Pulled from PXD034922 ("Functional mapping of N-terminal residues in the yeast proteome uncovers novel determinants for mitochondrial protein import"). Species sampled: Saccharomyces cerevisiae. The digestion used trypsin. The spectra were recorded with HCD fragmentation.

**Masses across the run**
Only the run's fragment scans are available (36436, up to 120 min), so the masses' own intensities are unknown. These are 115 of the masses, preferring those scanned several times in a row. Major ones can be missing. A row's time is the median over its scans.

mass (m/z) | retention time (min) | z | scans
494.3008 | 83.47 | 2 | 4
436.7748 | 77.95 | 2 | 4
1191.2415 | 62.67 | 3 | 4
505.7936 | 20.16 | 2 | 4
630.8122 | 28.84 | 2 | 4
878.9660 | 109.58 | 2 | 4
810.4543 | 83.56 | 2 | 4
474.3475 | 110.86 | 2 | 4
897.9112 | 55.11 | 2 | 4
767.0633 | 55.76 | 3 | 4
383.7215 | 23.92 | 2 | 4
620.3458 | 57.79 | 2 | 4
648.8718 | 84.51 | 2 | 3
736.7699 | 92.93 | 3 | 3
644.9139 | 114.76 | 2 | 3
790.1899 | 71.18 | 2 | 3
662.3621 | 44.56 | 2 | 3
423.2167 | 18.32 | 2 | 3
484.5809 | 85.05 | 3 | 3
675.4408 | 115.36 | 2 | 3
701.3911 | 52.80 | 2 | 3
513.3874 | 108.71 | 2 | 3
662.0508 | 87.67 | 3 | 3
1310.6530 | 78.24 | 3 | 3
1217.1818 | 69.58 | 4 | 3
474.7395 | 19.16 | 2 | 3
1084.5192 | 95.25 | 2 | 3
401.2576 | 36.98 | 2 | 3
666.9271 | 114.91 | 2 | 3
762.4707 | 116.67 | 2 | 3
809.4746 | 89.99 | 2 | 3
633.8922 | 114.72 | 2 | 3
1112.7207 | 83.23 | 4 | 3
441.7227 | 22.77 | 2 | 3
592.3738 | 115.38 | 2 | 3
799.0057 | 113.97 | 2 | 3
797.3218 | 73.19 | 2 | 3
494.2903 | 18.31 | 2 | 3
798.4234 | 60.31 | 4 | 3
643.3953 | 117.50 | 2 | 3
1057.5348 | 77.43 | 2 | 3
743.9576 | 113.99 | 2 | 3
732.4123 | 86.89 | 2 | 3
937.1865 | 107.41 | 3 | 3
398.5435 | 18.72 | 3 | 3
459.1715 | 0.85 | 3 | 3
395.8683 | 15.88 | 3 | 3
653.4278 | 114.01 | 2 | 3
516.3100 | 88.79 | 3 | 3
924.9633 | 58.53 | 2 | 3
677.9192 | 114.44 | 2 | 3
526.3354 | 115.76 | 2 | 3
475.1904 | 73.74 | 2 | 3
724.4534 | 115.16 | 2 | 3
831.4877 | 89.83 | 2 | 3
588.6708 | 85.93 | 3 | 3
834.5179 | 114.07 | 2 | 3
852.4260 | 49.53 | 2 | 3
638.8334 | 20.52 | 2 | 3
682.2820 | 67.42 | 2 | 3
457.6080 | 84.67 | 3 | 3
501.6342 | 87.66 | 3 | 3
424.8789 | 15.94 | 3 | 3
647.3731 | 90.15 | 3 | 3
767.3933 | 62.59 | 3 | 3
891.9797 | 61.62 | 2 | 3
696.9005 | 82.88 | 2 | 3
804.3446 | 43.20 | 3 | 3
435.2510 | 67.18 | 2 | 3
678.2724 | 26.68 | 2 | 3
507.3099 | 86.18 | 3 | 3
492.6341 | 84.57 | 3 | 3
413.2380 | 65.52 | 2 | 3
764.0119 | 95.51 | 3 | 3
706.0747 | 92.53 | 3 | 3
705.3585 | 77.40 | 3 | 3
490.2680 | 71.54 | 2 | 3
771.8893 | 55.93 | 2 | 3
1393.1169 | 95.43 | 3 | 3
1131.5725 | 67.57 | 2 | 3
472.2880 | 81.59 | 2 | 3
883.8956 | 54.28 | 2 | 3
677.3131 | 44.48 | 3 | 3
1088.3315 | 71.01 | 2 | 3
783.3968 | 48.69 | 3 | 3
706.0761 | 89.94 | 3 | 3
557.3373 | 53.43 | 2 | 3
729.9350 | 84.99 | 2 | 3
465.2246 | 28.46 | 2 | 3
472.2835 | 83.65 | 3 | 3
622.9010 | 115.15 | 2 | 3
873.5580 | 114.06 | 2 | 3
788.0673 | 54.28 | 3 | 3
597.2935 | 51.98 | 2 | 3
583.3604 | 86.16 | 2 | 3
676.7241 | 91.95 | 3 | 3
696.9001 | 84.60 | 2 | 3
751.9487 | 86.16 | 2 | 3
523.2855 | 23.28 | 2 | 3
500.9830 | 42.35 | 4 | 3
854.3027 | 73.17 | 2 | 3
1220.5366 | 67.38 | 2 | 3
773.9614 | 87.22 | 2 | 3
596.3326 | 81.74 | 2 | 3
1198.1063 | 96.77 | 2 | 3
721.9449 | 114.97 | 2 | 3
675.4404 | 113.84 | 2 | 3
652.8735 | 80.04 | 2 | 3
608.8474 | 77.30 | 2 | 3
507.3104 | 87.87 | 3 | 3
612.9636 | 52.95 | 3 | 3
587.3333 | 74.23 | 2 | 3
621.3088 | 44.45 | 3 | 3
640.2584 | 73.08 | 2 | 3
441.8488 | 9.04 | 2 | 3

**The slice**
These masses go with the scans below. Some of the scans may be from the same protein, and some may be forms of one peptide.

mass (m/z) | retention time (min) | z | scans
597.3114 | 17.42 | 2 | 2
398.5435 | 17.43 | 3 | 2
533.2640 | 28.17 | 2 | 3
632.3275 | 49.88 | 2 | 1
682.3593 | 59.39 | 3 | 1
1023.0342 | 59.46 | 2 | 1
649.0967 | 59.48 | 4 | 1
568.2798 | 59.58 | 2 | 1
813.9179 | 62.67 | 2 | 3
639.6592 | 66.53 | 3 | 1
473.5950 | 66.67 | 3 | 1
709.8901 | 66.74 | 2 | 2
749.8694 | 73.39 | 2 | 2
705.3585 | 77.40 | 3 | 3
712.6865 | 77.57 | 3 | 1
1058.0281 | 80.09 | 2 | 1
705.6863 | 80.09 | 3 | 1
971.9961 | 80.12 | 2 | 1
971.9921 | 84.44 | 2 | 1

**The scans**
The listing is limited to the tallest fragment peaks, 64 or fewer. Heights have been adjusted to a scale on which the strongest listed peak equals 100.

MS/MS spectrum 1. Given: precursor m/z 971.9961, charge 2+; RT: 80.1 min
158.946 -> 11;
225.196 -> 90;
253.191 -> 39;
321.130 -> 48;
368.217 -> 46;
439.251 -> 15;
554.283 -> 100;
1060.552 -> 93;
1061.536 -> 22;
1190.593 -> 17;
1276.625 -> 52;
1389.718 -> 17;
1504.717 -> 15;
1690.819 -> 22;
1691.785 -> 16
Ions assigned:
y8 1060.552
y10 1276.625
y11 1389.718
y12 1504.717
y14 1690.819
b2 253.191
b3 368.217
b4 439.251
b5 554.283
a2 225.196
Proposed peptide: (+26.02)-LIDADLSEPYSIYVYR [40%]
Source protein: N-alpha-acetyltransferase 30 (MAK3, Q03503), if the peptide is right

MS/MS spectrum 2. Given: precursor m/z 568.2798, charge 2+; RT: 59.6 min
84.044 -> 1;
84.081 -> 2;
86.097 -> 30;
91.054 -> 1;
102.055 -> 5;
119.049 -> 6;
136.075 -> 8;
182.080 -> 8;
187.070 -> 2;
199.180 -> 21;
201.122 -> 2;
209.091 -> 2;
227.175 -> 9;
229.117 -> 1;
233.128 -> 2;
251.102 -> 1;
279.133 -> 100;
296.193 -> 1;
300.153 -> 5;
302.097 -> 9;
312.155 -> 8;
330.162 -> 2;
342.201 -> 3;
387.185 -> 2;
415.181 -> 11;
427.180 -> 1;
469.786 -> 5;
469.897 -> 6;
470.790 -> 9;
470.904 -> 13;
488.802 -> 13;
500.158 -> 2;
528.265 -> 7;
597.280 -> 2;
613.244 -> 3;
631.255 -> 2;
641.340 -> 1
Ions assigned:
y1 182.080
y2 279.133
b2 227.175
b3 342.201
b5 528.265
a2 199.180
internal-DA 187.070
internal-LS 201.122
internal-ID 229.117
internal-IDA 300.153
internal-DAD 302.097
internal-LSE-H2O 312.155
internal-LSE 330.162
internal-ADLS 387.185
internal-IDAD 415.181
immonium E-H2O 84.044
immonium L/I 86.097
immonium E 102.055
immonium Y 136.075
Proposed peptide: LIDADLSEPY [99%]
Source protein: N-alpha-acetyltransferase 30 (MAK3, Q03503)

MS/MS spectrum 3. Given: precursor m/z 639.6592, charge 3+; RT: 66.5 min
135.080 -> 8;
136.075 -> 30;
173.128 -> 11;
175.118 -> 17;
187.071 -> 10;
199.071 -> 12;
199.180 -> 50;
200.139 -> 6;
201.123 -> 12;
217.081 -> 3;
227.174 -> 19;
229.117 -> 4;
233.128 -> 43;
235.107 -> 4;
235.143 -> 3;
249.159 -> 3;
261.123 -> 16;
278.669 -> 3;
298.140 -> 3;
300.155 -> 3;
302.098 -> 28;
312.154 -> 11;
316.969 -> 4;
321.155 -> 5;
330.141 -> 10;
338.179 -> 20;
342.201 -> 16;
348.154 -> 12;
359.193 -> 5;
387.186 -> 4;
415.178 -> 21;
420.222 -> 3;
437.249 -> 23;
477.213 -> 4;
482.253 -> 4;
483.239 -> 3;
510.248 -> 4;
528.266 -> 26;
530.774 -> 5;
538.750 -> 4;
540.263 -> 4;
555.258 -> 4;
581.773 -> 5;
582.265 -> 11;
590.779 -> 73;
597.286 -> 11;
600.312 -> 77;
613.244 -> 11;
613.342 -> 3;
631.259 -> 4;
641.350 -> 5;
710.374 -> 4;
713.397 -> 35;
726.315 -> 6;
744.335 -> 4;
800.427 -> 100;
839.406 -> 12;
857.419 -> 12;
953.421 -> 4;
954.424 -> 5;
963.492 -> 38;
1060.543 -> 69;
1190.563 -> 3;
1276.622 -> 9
Against scan 2, the neutral mass is about 781.41 Da heavier. Shared peaks include that scan's b2, b3 and b5. Shifted by that mass: that scan's y1 to 963.492 (y7 here), y2 to 1060.543 (y8 here).
Ions assigned:
y1 175.118
y2 338.179
y3 437.249
y4 600.312
y5 713.397
y6 800.427
y7 963.492
y7(2+) 482.253
y8 1060.543
y8(2+) 530.774
y10 1276.622
b2 227.174
b3 342.201
b5 528.266
b6 641.350
b8 857.419
y2-NH3 321.155
y3-NH3 420.222
b5-H2O 510.248
b7-H2O 710.374
b8-H2O 839.406
a2 199.180
internal-LS-CO 173.128
internal-DA 187.071
internal-SE-H2O 199.071
internal-LS 201.123
internal-SE 217.081
internal-ID 229.117
internal-PY-CO 233.128
internal-PY 261.123
internal-IDA 300.155
internal-DAD 302.098
internal-PYS-H2O 330.141
internal-PYS 348.154
internal-ADLS 387.186
internal-IDAD 415.178
immonium Y 136.075
Proposed peptide: LIDADLSEPYSIYVYR [99%]
Source protein: N-alpha-acetyltransferase 30 (MAK3, Q03503)

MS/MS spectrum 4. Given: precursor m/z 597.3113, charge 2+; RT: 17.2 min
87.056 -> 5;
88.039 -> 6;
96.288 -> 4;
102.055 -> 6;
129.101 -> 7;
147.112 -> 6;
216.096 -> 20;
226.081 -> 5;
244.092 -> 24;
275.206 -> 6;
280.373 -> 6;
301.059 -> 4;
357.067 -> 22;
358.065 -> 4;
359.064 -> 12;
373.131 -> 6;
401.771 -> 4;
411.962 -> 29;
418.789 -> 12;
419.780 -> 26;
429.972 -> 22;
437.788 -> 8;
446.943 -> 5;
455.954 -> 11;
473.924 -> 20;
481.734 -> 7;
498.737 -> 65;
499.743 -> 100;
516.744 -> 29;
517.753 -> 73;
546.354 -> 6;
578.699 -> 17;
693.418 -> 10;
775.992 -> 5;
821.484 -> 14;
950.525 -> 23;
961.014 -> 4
Ions assigned:
y1 147.112
y2 275.206
y5 546.354
y6 693.418
y7 821.484
y8 950.525
b2 244.092
b3 373.131
y1-H2O 129.101
b2-H2O 226.081
a1 87.056
a2 216.096
immonium E 102.055
Proposed peptide: NEEQFASIKK [99%]
Source protein: N-alpha-acetyltransferase 30 (MAK3, Q03503)

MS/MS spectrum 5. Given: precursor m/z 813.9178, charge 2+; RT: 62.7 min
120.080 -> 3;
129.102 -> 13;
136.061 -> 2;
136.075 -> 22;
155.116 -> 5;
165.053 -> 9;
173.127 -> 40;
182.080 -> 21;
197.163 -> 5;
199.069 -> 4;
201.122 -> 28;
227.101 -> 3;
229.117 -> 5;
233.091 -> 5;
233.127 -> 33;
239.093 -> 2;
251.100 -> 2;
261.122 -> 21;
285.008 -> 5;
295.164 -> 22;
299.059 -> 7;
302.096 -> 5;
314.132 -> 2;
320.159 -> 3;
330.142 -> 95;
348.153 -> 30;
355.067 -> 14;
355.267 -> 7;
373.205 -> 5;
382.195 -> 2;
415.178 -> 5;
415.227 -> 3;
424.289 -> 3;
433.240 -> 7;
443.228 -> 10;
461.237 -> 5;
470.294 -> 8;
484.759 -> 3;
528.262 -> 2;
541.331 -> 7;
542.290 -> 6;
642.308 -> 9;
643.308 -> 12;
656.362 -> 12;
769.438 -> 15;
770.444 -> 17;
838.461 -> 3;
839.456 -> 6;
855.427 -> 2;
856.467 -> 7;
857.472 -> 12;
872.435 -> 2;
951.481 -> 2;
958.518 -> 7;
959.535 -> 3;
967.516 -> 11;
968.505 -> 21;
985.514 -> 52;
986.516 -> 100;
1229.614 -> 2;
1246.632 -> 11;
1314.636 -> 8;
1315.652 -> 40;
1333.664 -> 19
Ions assigned:
y1 182.080
y2 295.164
y3 382.195
y5 642.308
b3 355.267
b4 470.294
b5 541.331
b6 656.362
b7 769.438
b8 856.467
b9 985.514
b8-H2O 838.461
internal-DAD 302.096
internal-SEP 314.132
internal-PYS-H2O 330.142
internal-PYS 348.153
internal-IDAD 415.178
internal-PYSI 461.237
immonium Y 136.075
Proposed peptide: KLIDADLSEPYSIY [99%]
Source protein: N-alpha-acetyltransferase 30 (MAK3, Q03503)

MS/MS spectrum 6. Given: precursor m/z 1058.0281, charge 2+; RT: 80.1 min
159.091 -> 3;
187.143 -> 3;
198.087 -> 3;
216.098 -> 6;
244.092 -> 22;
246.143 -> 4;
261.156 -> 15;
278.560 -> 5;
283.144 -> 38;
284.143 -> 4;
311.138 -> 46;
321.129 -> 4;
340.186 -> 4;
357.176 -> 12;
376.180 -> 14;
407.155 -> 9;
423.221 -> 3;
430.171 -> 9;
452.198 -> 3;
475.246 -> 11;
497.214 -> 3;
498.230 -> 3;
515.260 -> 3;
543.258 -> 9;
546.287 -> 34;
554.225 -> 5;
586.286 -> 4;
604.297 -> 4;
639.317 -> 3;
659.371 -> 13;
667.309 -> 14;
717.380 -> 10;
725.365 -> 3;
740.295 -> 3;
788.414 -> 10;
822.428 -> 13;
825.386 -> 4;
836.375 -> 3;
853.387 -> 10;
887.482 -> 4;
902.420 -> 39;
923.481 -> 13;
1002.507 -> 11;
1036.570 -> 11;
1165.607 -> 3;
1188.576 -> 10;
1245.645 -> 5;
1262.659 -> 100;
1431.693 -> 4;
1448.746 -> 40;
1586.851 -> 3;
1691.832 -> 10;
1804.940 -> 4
Ions assigned:
y2 261.156
y3 376.180
y4 475.246
y5 546.287
y6 659.371
y7 822.428
y8 923.481
y9 1036.570
y10 1165.607
y11 1262.659
y12 1448.746
y14 1691.832
b2 311.138
b5 667.309
b6 853.387
y11-NH3 1245.645
a2 283.144
a5 639.317
a6 825.386
internal-N(+0.98)Q-CO 216.098
internal-N(+0.98)Q 244.092
internal-PEL 340.186
internal-LN(+0.98)Q 357.176
internal-N(+0.98)QW 430.171
internal-LN(+0.98)QW 543.258
internal-PELTY 604.297
internal-PELTYI 717.380
immonium W 159.091
Proposed peptide: YFLN(+0.98)QWPELTYIAVDNK [90%] or YFLNQ(+0.98)WPELTYIAVDNK [10%]
The site of the modification is ambiguous.
Source protein: N-alpha-acetyltransferase 30 (MAK3, Q03503)

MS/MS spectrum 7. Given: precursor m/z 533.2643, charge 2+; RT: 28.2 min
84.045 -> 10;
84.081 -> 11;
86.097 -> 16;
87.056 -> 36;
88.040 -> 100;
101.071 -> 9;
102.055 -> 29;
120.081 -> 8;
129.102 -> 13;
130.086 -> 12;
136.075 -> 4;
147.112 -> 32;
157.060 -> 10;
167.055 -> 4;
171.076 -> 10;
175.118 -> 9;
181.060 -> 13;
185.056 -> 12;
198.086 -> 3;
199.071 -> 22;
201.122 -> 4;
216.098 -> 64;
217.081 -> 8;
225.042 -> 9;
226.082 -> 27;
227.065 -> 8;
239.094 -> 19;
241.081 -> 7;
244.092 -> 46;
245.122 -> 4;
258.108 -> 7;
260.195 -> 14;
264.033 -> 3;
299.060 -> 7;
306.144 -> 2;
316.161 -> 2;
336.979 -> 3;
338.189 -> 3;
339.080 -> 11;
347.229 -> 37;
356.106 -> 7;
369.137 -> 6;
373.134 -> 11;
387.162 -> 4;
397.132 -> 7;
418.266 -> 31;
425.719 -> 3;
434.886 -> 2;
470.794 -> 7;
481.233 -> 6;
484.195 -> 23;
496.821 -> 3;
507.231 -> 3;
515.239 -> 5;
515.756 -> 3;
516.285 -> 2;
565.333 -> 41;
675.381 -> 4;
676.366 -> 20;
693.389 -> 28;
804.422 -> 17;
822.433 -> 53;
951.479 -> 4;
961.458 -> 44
Against scan 4, the neutral mass is about 128.09 Da lighter. Recurring here: that scan's b2, b3 and y1. Shifted by that mass: scan 4's y5 to 418.266 (y4 here), y6 to 565.333 (y5 here), y7 to 693.389 (y6 here), y8 to 822.433 (y7 here).
Ions assigned:
y1 147.112
y2 260.195
y3 347.229
y4 418.266
y5 565.333
y6 693.389
y7 822.433
y8 951.479
b2 244.092
b3 373.134
y1-H2O 129.102
y1-NH3 130.086
y4-NH3(2+) 201.122
y6-H2O 675.381
y6-NH3 676.366
y6-H2O(2+) 338.189
y7-H2O 804.422
b2-H2O 226.082
b2-NH3 227.065
b3-NH3 356.106
a1 87.056
a2 216.098
internal-EQ 258.108
internal-FAS 306.144
immonium E-H2O 84.045
immonium K-NH3 84.081
immonium L/I 86.097
immonium Q 101.071
immonium E 102.055
immonium F 120.081
Proposed peptide: NEEQFASIK [99%]
Source protein: N-alpha-acetyltransferase 30 (MAK3, Q03503)

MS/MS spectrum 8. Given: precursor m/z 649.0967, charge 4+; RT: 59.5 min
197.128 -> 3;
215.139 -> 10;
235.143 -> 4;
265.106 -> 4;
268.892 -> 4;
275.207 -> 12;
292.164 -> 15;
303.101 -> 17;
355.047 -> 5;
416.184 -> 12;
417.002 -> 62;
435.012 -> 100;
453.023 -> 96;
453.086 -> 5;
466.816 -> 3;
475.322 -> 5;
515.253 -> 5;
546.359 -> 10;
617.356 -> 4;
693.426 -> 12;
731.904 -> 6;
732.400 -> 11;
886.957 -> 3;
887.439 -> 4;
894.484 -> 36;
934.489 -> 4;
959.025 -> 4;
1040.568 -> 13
Against scan 4, this peptide measures about 1399.75 Da heavier. Shared peaks include scan 4's y2, y5 and y6.
Ions assigned:
y2 275.207
y4 475.322
y5 546.359
y6 693.426
y12(2+) 731.904
y15(2+) 894.484
b2 303.101
b3 416.184
b4 515.253
Proposed peptide: (+42.01)-MEIVYKPLDIRNEEQFASIKK [99%]
Source protein: N-alpha-acetyltransferase 30 (MAK3, Q03503)

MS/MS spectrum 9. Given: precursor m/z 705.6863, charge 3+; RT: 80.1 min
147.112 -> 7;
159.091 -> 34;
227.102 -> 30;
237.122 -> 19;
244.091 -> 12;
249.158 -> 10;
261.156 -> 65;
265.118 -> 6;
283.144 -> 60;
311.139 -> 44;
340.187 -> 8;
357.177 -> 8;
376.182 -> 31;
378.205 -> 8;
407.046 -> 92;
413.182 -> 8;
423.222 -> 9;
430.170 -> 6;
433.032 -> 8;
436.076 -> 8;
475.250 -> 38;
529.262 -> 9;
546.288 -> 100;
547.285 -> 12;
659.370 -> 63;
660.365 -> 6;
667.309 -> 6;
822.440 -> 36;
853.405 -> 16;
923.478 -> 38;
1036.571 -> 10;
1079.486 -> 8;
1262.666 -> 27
Same neutral mass as scan 6, in a different charge state and at about the same time. Recurring here: that scan's y3, y4, y5, y6, y7, y8, y9 and y11.
Ions assigned:
y1 147.112
y2 261.156
y3 376.182
y4 475.250
y5 546.288
y6 659.370
y7 822.440
y8 923.478
y9 1036.571
y11 1262.666
b2 311.139
b5 667.309
b8 1079.486
y5-NH3 529.262
a2 283.144
internal-PE 227.102
internal-TY-CO 237.122
internal-N(+0.98)Q 244.091
internal-TY 265.118
internal-PEL 340.187
internal-LN(+0.98)Q 357.177
internal-LTY 378.205
internal-WPE 413.182
internal-N(+0.98)QW 430.170
immonium W 159.091
Proposed peptide: YFLN(+0.98)QWPELTYIAVDNK [85%] or YFLNQ(+0.98)WPELTYIAVDNK [10%]
The site of the modification is ambiguous.
Source protein: N-alpha-acetyltransferase 30 (MAK3, Q03503)

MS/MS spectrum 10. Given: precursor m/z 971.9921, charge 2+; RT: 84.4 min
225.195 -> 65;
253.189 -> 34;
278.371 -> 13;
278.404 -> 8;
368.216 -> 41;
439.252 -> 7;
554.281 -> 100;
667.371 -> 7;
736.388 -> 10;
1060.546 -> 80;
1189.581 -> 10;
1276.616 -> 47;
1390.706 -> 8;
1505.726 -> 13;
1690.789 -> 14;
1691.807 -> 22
Ions assigned:
y8 1060.546
y9 1189.581
y10 1276.616
y14 1690.789
b2 253.189
b3 368.216
b4 439.252
b5 554.281
b6 667.371
b7-H2O 736.388
a2 225.195
Proposed peptide: (+26.02)-LIDADLSEPYSIYVYR [40%]
Source protein: N-alpha-acetyltransferase 30 (MAK3, Q03503), if the peptide is right

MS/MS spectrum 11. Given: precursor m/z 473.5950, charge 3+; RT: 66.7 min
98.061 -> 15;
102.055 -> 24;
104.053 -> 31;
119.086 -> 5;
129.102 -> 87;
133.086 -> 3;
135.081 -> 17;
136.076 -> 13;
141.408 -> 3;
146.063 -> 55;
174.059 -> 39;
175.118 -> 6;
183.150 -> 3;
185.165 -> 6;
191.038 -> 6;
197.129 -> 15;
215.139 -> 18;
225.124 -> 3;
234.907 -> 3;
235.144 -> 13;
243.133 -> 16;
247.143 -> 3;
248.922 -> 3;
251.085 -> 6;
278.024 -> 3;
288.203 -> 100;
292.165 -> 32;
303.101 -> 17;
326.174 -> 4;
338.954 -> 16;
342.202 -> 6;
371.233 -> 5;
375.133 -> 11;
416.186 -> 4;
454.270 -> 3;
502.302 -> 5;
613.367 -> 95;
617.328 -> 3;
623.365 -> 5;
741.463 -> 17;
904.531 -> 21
Ions assigned:
y1 175.118
y2 288.203
y5 613.367
y6 741.463
y6(2+) 371.233
y7 904.531
y8(2+) 502.302
y10(2+) 623.365
b1 174.059
b2 303.101
b3 416.186
a1 146.063
internal-EI-CO 215.139
internal-EI-H2O 225.124
internal-EI 243.133
internal-YK 292.165
internal-PLD 326.174
internal-EIV 342.202
internal-KPLD 454.270
immonium E 102.055
immonium M 104.053
immonium Y 136.076
Proposed peptide: (+42.01)-MEIVYKPLDIR [99%]
Source protein: N-alpha-acetyltransferase 30 (MAK3, Q03503)

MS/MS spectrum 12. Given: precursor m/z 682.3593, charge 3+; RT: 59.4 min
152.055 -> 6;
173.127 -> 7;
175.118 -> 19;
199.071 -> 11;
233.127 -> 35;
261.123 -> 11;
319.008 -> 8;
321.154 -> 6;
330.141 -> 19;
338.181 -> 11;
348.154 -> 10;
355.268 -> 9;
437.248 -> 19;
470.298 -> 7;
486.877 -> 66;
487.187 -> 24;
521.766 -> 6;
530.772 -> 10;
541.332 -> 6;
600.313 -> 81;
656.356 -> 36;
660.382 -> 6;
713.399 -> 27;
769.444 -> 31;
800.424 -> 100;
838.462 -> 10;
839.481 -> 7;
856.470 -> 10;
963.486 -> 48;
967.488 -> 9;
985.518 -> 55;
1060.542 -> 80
Compared with scan 3, this peptide measures about 128.10 Da heavier. The peaks in common include that scan's y2, y3, y4, y5, y6, y7, y8 and y8(2+). Shifted by that mass: that scan's b2 to 355.268 (b3 here), b3 to 470.298 (b4 here), b5 to 656.356 (b6 here), b6 to 769.444 (b7 here), b8 to 985.518 (b9 here).
Ions assigned:
y1 175.118
y2 338.181
y3 437.248
y4 600.313
y5 713.399
y6 800.424
y7 963.486
y8 1060.542
y8(2+) 530.772
b3 355.268
b4 470.298
b5 541.332
b6 656.356
b7 769.444
b8 856.470
b9 985.518
y2-NH3 321.154
y8-H2O(2+) 521.766
b8-H2O 838.462
internal-PY-CO 233.127
internal-PY 261.123
internal-PYS-H2O 330.141
internal-PYS 348.154
Proposed peptide: KLIDADLSEPYSIYVYR [99%]
Source protein: N-alpha-acetyltransferase 30 (MAK3, Q03503)

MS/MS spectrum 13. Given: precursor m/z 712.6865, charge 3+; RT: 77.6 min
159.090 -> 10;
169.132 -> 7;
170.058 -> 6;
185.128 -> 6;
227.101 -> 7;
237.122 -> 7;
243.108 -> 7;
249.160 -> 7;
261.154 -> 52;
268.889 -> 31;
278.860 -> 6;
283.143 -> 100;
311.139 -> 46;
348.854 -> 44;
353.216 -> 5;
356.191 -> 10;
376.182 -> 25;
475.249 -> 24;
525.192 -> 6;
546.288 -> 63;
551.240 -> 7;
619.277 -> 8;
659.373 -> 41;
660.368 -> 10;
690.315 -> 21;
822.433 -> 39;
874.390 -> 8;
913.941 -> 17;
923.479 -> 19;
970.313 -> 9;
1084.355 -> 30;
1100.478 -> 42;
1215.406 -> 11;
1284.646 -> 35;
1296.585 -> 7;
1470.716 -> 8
Against scan 6, the neutral mass is about 21.00 Da heavier. Recurring here: that scan's b2, y2, y3, y4, y5, y6, y7 and y8.
Ions assigned:
y2 261.154
y3 376.182
y4 475.249
y5 546.288
y6 659.373
y7 822.433
y8 923.479
y11 1284.646
y12 1470.716
b2 311.139
b8 1100.478
b10-H2O 1296.585
a2 283.143
internal-IA 185.128
internal-NQ 243.108
internal-LNQ 356.191
immonium W 159.090
Proposed peptide: YFLNQWPELTYIAVDNK and a sodium ion in place of a proton (+21.982 Da), position not fixed by the fragments [90%]
Source protein: N-alpha-acetyltransferase 30 (MAK3, Q03503)

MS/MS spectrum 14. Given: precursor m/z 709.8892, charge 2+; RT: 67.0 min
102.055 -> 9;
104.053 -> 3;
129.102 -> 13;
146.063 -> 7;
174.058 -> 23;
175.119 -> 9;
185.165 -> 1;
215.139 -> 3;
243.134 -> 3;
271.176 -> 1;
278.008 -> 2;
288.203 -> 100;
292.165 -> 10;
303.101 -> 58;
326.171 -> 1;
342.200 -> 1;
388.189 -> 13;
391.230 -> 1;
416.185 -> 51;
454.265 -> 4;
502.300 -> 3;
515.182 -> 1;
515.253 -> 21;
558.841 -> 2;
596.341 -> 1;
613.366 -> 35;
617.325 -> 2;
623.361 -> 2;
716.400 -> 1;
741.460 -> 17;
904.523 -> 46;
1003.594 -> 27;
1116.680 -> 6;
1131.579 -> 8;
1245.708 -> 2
Same neutral mass as scan 11, at another charge and at about the same time. Recurring here: scan 11's b3, y1, y2, y5, y6, y7, y8(2+) and y10(2+).
Ions assigned:
y1 175.119
y2 288.203
y5 613.366
y6 741.460
y7 904.523
y8 1003.594
y8(2+) 502.300
y9 1116.680
y9(2+) 558.841
y10 1245.708
y10(2+) 623.361
b1 174.058
b2 303.101
b3 416.185
b4 515.253
b9 1131.579
y2-NH3 271.176
y5-NH3 596.341
a1 146.063
a3 388.189
internal-EI-CO 215.139
internal-EI 243.134
internal-YK 292.165
internal-PLD 326.171
internal-EIV 342.200
internal-VYK 391.230
internal-KPLD 454.265
immonium E 102.055
immonium M 104.053
Proposed peptide: (+42.01)-MEIVYKPLDIR [99%]
Source protein: N-alpha-acetyltransferase 30 (MAK3, Q03503)

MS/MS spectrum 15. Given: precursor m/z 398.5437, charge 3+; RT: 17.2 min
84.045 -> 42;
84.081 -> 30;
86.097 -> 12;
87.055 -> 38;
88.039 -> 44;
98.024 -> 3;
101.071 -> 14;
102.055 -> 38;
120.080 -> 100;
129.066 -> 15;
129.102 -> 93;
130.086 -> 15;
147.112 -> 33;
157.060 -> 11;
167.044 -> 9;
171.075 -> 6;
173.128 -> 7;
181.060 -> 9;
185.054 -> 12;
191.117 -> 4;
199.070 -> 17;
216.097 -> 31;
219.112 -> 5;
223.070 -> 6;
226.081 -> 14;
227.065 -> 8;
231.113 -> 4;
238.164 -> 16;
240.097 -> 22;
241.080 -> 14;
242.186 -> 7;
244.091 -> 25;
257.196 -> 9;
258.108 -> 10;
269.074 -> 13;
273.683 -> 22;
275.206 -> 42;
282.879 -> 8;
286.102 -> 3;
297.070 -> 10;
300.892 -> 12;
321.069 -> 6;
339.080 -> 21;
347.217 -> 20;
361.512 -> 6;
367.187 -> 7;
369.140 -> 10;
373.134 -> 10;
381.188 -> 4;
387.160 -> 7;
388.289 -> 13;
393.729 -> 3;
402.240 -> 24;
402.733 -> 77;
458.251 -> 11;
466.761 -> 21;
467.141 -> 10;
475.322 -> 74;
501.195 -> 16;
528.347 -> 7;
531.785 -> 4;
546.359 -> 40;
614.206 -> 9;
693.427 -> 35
Same neutral mass as scan 4, at another charge and at about the same time. The peaks in common include that scan's b2, b3, y1, y2, y5 and y6.
Ions assigned:
y1 147.112
y2 275.206
y3 388.289
y4 475.322
y4(2+) 238.164
y5 546.359
y5(2+) 273.683
y6 693.427
y6(2+) 347.217
b2 244.091
b3 373.134
b4 501.195
y1-H2O 129.102
y1-NH3 130.086
y2-H2O 257.196
y5-H2O 528.347
y7-H2O(2+) 402.240
y7-NH3(2+) 402.733
y8-H2O(2+) 466.761
b2-H2O 226.081
b2-NH3 227.065
a1 87.055
a2 216.097
internal-FA-CO 191.117
internal-FA 219.112
internal-EQ-H2O 240.097
internal-IK 242.186
internal-EQ 258.108
immonium E-H2O 84.045
immonium K-NH3 84.081
immonium L/I 86.097
immonium Q 101.071
immonium E 102.055
immonium F 120.080
Proposed peptide: NEEQFASIKK [99%]
Source protein: N-alpha-acetyltransferase 30 (MAK3, Q03503)

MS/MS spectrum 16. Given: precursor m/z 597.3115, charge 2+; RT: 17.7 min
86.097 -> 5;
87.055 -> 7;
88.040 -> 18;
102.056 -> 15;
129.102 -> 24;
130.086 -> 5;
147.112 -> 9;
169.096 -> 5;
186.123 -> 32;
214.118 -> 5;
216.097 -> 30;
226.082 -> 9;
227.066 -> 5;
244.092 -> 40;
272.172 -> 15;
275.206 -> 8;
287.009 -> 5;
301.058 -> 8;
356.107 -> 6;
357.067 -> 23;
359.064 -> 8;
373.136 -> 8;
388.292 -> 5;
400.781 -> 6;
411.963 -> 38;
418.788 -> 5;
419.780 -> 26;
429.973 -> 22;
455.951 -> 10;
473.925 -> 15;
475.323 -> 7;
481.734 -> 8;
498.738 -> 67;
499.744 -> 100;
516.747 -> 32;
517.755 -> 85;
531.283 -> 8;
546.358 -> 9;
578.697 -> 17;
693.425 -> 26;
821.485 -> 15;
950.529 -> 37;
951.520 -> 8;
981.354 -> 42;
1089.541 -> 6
The same precursor as scan 4. The peaks in common include that scan's b2, b3, y1, y2, y5, y6, y7 and y8.
Ions assigned:
y1 147.112
y2 275.206
y3 388.292
y4 475.323
y5 546.358
y6 693.425
y7 821.485
y8 950.529
b2 244.092
b3 373.136
y1-H2O 129.102
y1-NH3 130.086
y9-H2O(2+) 531.283
b2-H2O 226.082
b2-NH3 227.066
b3-NH3 356.107
a1 87.055
a2 216.097
immonium L/I 86.097
immonium E 102.056
Proposed peptide: NEEQFASIKK [99%]
Source protein: N-alpha-acetyltransferase 30 (MAK3, Q03503)

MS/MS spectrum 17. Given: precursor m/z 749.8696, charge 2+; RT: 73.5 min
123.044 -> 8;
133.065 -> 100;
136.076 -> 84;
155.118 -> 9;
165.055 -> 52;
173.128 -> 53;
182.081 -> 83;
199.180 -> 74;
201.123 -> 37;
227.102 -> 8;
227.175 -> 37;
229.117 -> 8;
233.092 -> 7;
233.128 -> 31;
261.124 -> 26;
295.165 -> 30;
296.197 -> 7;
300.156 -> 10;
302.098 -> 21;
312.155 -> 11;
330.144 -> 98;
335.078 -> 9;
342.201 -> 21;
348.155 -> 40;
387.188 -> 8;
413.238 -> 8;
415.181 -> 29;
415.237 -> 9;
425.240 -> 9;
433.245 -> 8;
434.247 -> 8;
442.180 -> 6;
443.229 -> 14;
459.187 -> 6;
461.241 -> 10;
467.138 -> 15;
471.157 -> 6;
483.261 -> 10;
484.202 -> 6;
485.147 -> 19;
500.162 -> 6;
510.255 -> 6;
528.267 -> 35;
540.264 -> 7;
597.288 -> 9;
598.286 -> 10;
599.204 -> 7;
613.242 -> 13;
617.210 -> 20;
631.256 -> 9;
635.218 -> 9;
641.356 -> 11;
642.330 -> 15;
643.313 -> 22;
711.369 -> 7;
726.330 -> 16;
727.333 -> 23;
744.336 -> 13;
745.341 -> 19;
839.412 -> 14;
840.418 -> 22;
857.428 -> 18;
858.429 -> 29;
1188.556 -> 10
Against scan 5, the neutral mass is about 128.10 Da lighter. Shared peaks include scan 5's y1 and y2. Moved by the same mass: scan 5's b3 to 227.175 (b2 here), b4 to 342.201 (b3 here), b5 to 413.238 (b4 here), b6 to 528.267 (b5 here), b7 to 641.356 (b6 here).
Ions assigned:
y1 182.081
y2 295.165
b2 227.175
b3 342.201
b4 413.238
b5 528.267
b6 641.356
b8 857.428
b5-H2O 510.255
b8-H2O 839.412
a2 199.180
internal-IDA 300.156
internal-DAD 302.098
internal-PYS-H2O 330.144
internal-PYS 348.155
internal-ADLS 387.188
internal-IDAD 415.181
internal-PYSI 461.241
immonium Y 136.076
Proposed peptide: LIDADLSEPYSIY [99%]
Source protein: N-alpha-acetyltransferase 30 (MAK3, Q03503)

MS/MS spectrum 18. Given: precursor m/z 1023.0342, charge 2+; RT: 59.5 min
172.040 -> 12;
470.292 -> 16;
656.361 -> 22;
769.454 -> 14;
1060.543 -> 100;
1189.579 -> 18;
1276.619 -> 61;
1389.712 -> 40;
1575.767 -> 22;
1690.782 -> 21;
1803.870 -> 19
The same neutral mass as scan 12, at another charge and at about the same time. The peaks in common include scan 12's b4, b6, b7 and y8.
Ions assigned:
y8 1060.543
y9 1189.579
y10 1276.619
y11 1389.712
y13 1575.767
y14 1690.782
y15 1803.870
b4 470.292
b6 656.361
b7 769.454
Proposed peptide: KLIDADLSEPYSIYVYR [90%]
Source protein: N-alpha-acetyltransferase 30 (MAK3, Q03503)

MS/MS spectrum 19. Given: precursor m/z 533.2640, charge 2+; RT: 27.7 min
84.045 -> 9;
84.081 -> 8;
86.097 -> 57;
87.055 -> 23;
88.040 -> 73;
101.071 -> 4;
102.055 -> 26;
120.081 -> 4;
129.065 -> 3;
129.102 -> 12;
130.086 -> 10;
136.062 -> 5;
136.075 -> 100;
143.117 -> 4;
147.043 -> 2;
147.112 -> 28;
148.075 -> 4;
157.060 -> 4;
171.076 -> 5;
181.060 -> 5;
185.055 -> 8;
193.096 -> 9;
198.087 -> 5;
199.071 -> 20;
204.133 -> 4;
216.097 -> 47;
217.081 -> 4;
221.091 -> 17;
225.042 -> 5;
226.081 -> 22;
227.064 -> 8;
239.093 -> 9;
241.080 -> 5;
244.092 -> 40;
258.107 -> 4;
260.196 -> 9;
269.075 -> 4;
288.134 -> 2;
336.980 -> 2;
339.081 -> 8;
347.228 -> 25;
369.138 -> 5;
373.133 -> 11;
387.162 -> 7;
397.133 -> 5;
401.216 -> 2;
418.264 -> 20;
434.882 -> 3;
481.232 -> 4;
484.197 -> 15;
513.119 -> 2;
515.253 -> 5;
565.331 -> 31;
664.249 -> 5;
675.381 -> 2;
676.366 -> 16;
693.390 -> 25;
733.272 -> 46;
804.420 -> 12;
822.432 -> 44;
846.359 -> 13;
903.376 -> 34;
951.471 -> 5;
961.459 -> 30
Same precursor as scan 7. Recurring here: that scan's y1, y2, y3, y4, y5, y6, y7 and y8.
Ions assigned:
y1 147.112
y2 260.196
y3 347.228
y4 418.264
y5 565.331
y6 693.390
y7 822.432
y8 951.471
b2 244.092
b3 373.133
y1-H2O 129.102
y1-NH3 130.086
y6-H2O 675.381
y6-NH3 676.366
y7-H2O 804.420
b2-H2O 226.081
b2-NH3 227.064
a1 87.055
a2 216.097
internal-EQ 258.107
immonium E-H2O 84.045
immonium K-NH3 84.081
immonium L/I 86.097
immonium Q 101.071
immonium E 102.055
immonium F 120.081
Proposed peptide: NEEQFASIK [99%]
Source protein: N-alpha-acetyltransferase 30 (MAK3, Q03503)

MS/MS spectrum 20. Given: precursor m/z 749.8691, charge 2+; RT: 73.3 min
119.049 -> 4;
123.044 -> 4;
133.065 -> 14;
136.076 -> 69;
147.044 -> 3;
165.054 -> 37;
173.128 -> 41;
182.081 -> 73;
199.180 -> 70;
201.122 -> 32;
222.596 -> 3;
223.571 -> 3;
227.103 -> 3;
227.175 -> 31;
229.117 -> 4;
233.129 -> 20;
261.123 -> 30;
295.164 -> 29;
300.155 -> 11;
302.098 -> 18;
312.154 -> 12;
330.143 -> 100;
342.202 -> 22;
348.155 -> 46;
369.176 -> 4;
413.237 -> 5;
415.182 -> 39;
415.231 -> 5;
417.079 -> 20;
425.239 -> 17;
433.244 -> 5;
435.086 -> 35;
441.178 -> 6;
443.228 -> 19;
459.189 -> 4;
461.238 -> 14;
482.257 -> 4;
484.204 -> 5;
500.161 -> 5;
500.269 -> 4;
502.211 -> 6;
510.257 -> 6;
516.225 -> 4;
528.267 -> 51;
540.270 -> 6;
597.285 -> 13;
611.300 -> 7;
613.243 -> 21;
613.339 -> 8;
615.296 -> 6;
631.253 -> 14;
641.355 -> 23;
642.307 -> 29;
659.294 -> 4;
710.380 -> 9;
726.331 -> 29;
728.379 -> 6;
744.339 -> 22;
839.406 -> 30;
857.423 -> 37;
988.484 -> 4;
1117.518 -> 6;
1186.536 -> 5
The same precursor as scan 17 and at about the same time. Recurring here: scan 17's b2, b3, b4, b5, b6, b8, y1 and y2.
Ions assigned:
y1 182.081
y2 295.164
y5 642.307
b2 227.175
b3 342.202
b4 413.237
b5 528.267
b6 641.355
b7 728.379
b8 857.423
b5-H2O 510.257
b8-H2O 839.406
a2 199.180
a5 500.269
internal-LS-CO 173.128
internal-LS 201.122
internal-EP 227.103
internal-ID 229.117
internal-PY-CO 233.129
internal-PY 261.123
internal-IDA 300.155
internal-DAD 302.098
internal-PYS-H2O 330.143
internal-PYS 348.155
internal-IDAD 415.182
internal-PYSI 461.238
immonium Y 136.076
Proposed peptide: LIDADLSEPYSIY [99%]
Source protein: N-alpha-acetyltransferase 30 (MAK3, Q03503)

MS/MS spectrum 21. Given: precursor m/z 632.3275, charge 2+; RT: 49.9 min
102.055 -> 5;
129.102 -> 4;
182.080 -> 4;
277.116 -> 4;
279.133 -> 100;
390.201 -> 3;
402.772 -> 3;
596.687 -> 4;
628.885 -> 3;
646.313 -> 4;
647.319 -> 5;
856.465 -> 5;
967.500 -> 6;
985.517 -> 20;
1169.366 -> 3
Relative to scan 5, this peptide measures about 363.18 Da lighter. Recurring here: scan 5's b8, b9 and y1. Moved by the same mass: scan 5's y5 to 279.133 (y2 here).
Ions assigned:
y1 182.080
y2 279.133
b8 856.465
b9 985.517
b9-H2O 967.500
immonium E 102.055
Proposed peptide: KLIDADLSEPY [85%]
Source protein: N-alpha-acetyltransferase 30 (MAK3, Q03503)

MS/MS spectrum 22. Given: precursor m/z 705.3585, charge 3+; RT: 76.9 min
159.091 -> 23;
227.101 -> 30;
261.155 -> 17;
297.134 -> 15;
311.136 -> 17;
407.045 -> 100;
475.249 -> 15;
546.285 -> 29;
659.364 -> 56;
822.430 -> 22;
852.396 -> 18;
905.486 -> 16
Against scan 9, this peptide measures about 0.98 Da lighter. The peaks in common include scan 9's b2, y2, y4, y5, y6 and y7.
Ions assigned:
y2 261.155
y4 475.249
y5 546.285
y6 659.364
y7 822.430
b2 311.136
b6 852.396
internal-PE 227.101
immonium W 159.091
Proposed peptide: YFLNQWPELTYIAVDNK [90%]
Source protein: N-alpha-acetyltransferase 30 (MAK3, Q03503)

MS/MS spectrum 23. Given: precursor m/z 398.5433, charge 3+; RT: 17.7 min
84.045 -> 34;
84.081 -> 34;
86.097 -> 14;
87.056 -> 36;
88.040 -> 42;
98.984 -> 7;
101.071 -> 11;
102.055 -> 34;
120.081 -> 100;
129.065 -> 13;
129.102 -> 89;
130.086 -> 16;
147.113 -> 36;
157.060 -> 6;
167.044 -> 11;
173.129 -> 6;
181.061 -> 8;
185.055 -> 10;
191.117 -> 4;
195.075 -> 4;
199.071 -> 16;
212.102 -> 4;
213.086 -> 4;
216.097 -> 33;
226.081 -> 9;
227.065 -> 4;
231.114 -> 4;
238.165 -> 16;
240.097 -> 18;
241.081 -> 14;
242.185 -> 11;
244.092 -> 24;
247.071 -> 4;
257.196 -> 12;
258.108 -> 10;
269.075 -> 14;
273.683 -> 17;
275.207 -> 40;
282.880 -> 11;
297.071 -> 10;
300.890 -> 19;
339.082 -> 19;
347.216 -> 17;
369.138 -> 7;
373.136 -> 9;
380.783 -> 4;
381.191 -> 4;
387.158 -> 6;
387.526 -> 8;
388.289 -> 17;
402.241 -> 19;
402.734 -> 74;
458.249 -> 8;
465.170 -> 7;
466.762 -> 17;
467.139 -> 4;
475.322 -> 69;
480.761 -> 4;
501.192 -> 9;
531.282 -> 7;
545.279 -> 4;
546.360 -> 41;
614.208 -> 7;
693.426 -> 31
The same neutral mass as scan 4, in a different charge state. Recurring here: scan 4's b2, b3, y1, y2, y5 and y6.
Ions assigned:
y1 147.113
y2 275.207
y3 388.289
y4 475.322
y4(2+) 238.165
y5 546.360
y5(2+) 273.683
y6 693.426
y6(2+) 347.216
b2 244.092
b3 373.136
b4 501.192
y1-H2O 129.102
y1-NH3 130.086
y2-H2O 257.196
y7-H2O(2+) 402.241
y7-NH3(2+) 402.734
y8-H2O(2+) 466.762
y9-H2O(2+) 531.282
b2-H2O 226.081
b2-NH3 227.065
a1 87.056
a2 216.097
internal-EQ-H2O 240.097
internal-IK 242.185
internal-EQ 258.108
immonium E-H2O 84.045
immonium K-NH3 84.081
immonium L/I 86.097
immonium Q 101.071
immonium E 102.055
immonium F 120.081
Proposed peptide: NEEQFASIKK [99%]
Source protein: N-alpha-acetyltransferase 30 (MAK3, Q03503)

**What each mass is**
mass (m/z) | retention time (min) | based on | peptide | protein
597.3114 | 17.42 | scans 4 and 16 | NEEQFASIKK | MAK3
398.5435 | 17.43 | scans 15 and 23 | NEEQFASIKK | MAK3
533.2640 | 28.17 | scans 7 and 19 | NEEQFASIK | MAK3
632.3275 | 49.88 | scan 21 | KLIDADLSEPY | MAK3
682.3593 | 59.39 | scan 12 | KLIDADLSEPYSIYVYR | MAK3
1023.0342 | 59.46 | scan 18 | KLIDADLSEPYSIYVYR | MAK3
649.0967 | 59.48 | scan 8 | (+42.01)-MEIVYKPLDIRNEEQFASIKK | MAK3
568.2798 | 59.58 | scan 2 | LIDADLSEPY | MAK3
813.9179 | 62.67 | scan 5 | KLIDADLSEPYSIY | MAK3
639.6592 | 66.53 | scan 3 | LIDADLSEPYSIYVYR | MAK3
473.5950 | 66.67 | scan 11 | (+42.01)-MEIVYKPLDIR | MAK3
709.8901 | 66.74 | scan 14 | (+42.01)-MEIVYKPLDIR | MAK3
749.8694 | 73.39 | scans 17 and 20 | LIDADLSEPYSIY | MAK3
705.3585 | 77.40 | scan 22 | YFLNQWPELTYIAVDNK | MAK3
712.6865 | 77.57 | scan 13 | YFLNQWPELTYIAVDNK plus a sodium ion in place of a proton (+21.982 Da), site not determined | MAK3
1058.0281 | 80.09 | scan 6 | YFLN(+0.98)QWPELTYIAVDNK (site uncertain) | MAK3
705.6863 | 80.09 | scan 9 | YFLN(+0.98)QWPELTYIAVDNK (site uncertain) | MAK3
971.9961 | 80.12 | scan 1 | (+26.02)-LIDADLSEPYSIYVYR (only a guess) | MAK3, if the peptide is right
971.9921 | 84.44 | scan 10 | (+26.02)-LIDADLSEPYSIYVYR (only a guess) | MAK3, if the peptide is right

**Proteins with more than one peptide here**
- Scans 2, 3, 4, 5, 6, 7, 8, 9, 11, 12, 13, 14, 15, 16, 17, 18, 19, 20, 21, 22 and 23: 11 peptides of N-alpha-acetyltransferase 30 (MAK3, Q03503). These scans cover residues 1-54 of its 176 residues. Scans 1 and 10 may belong here too.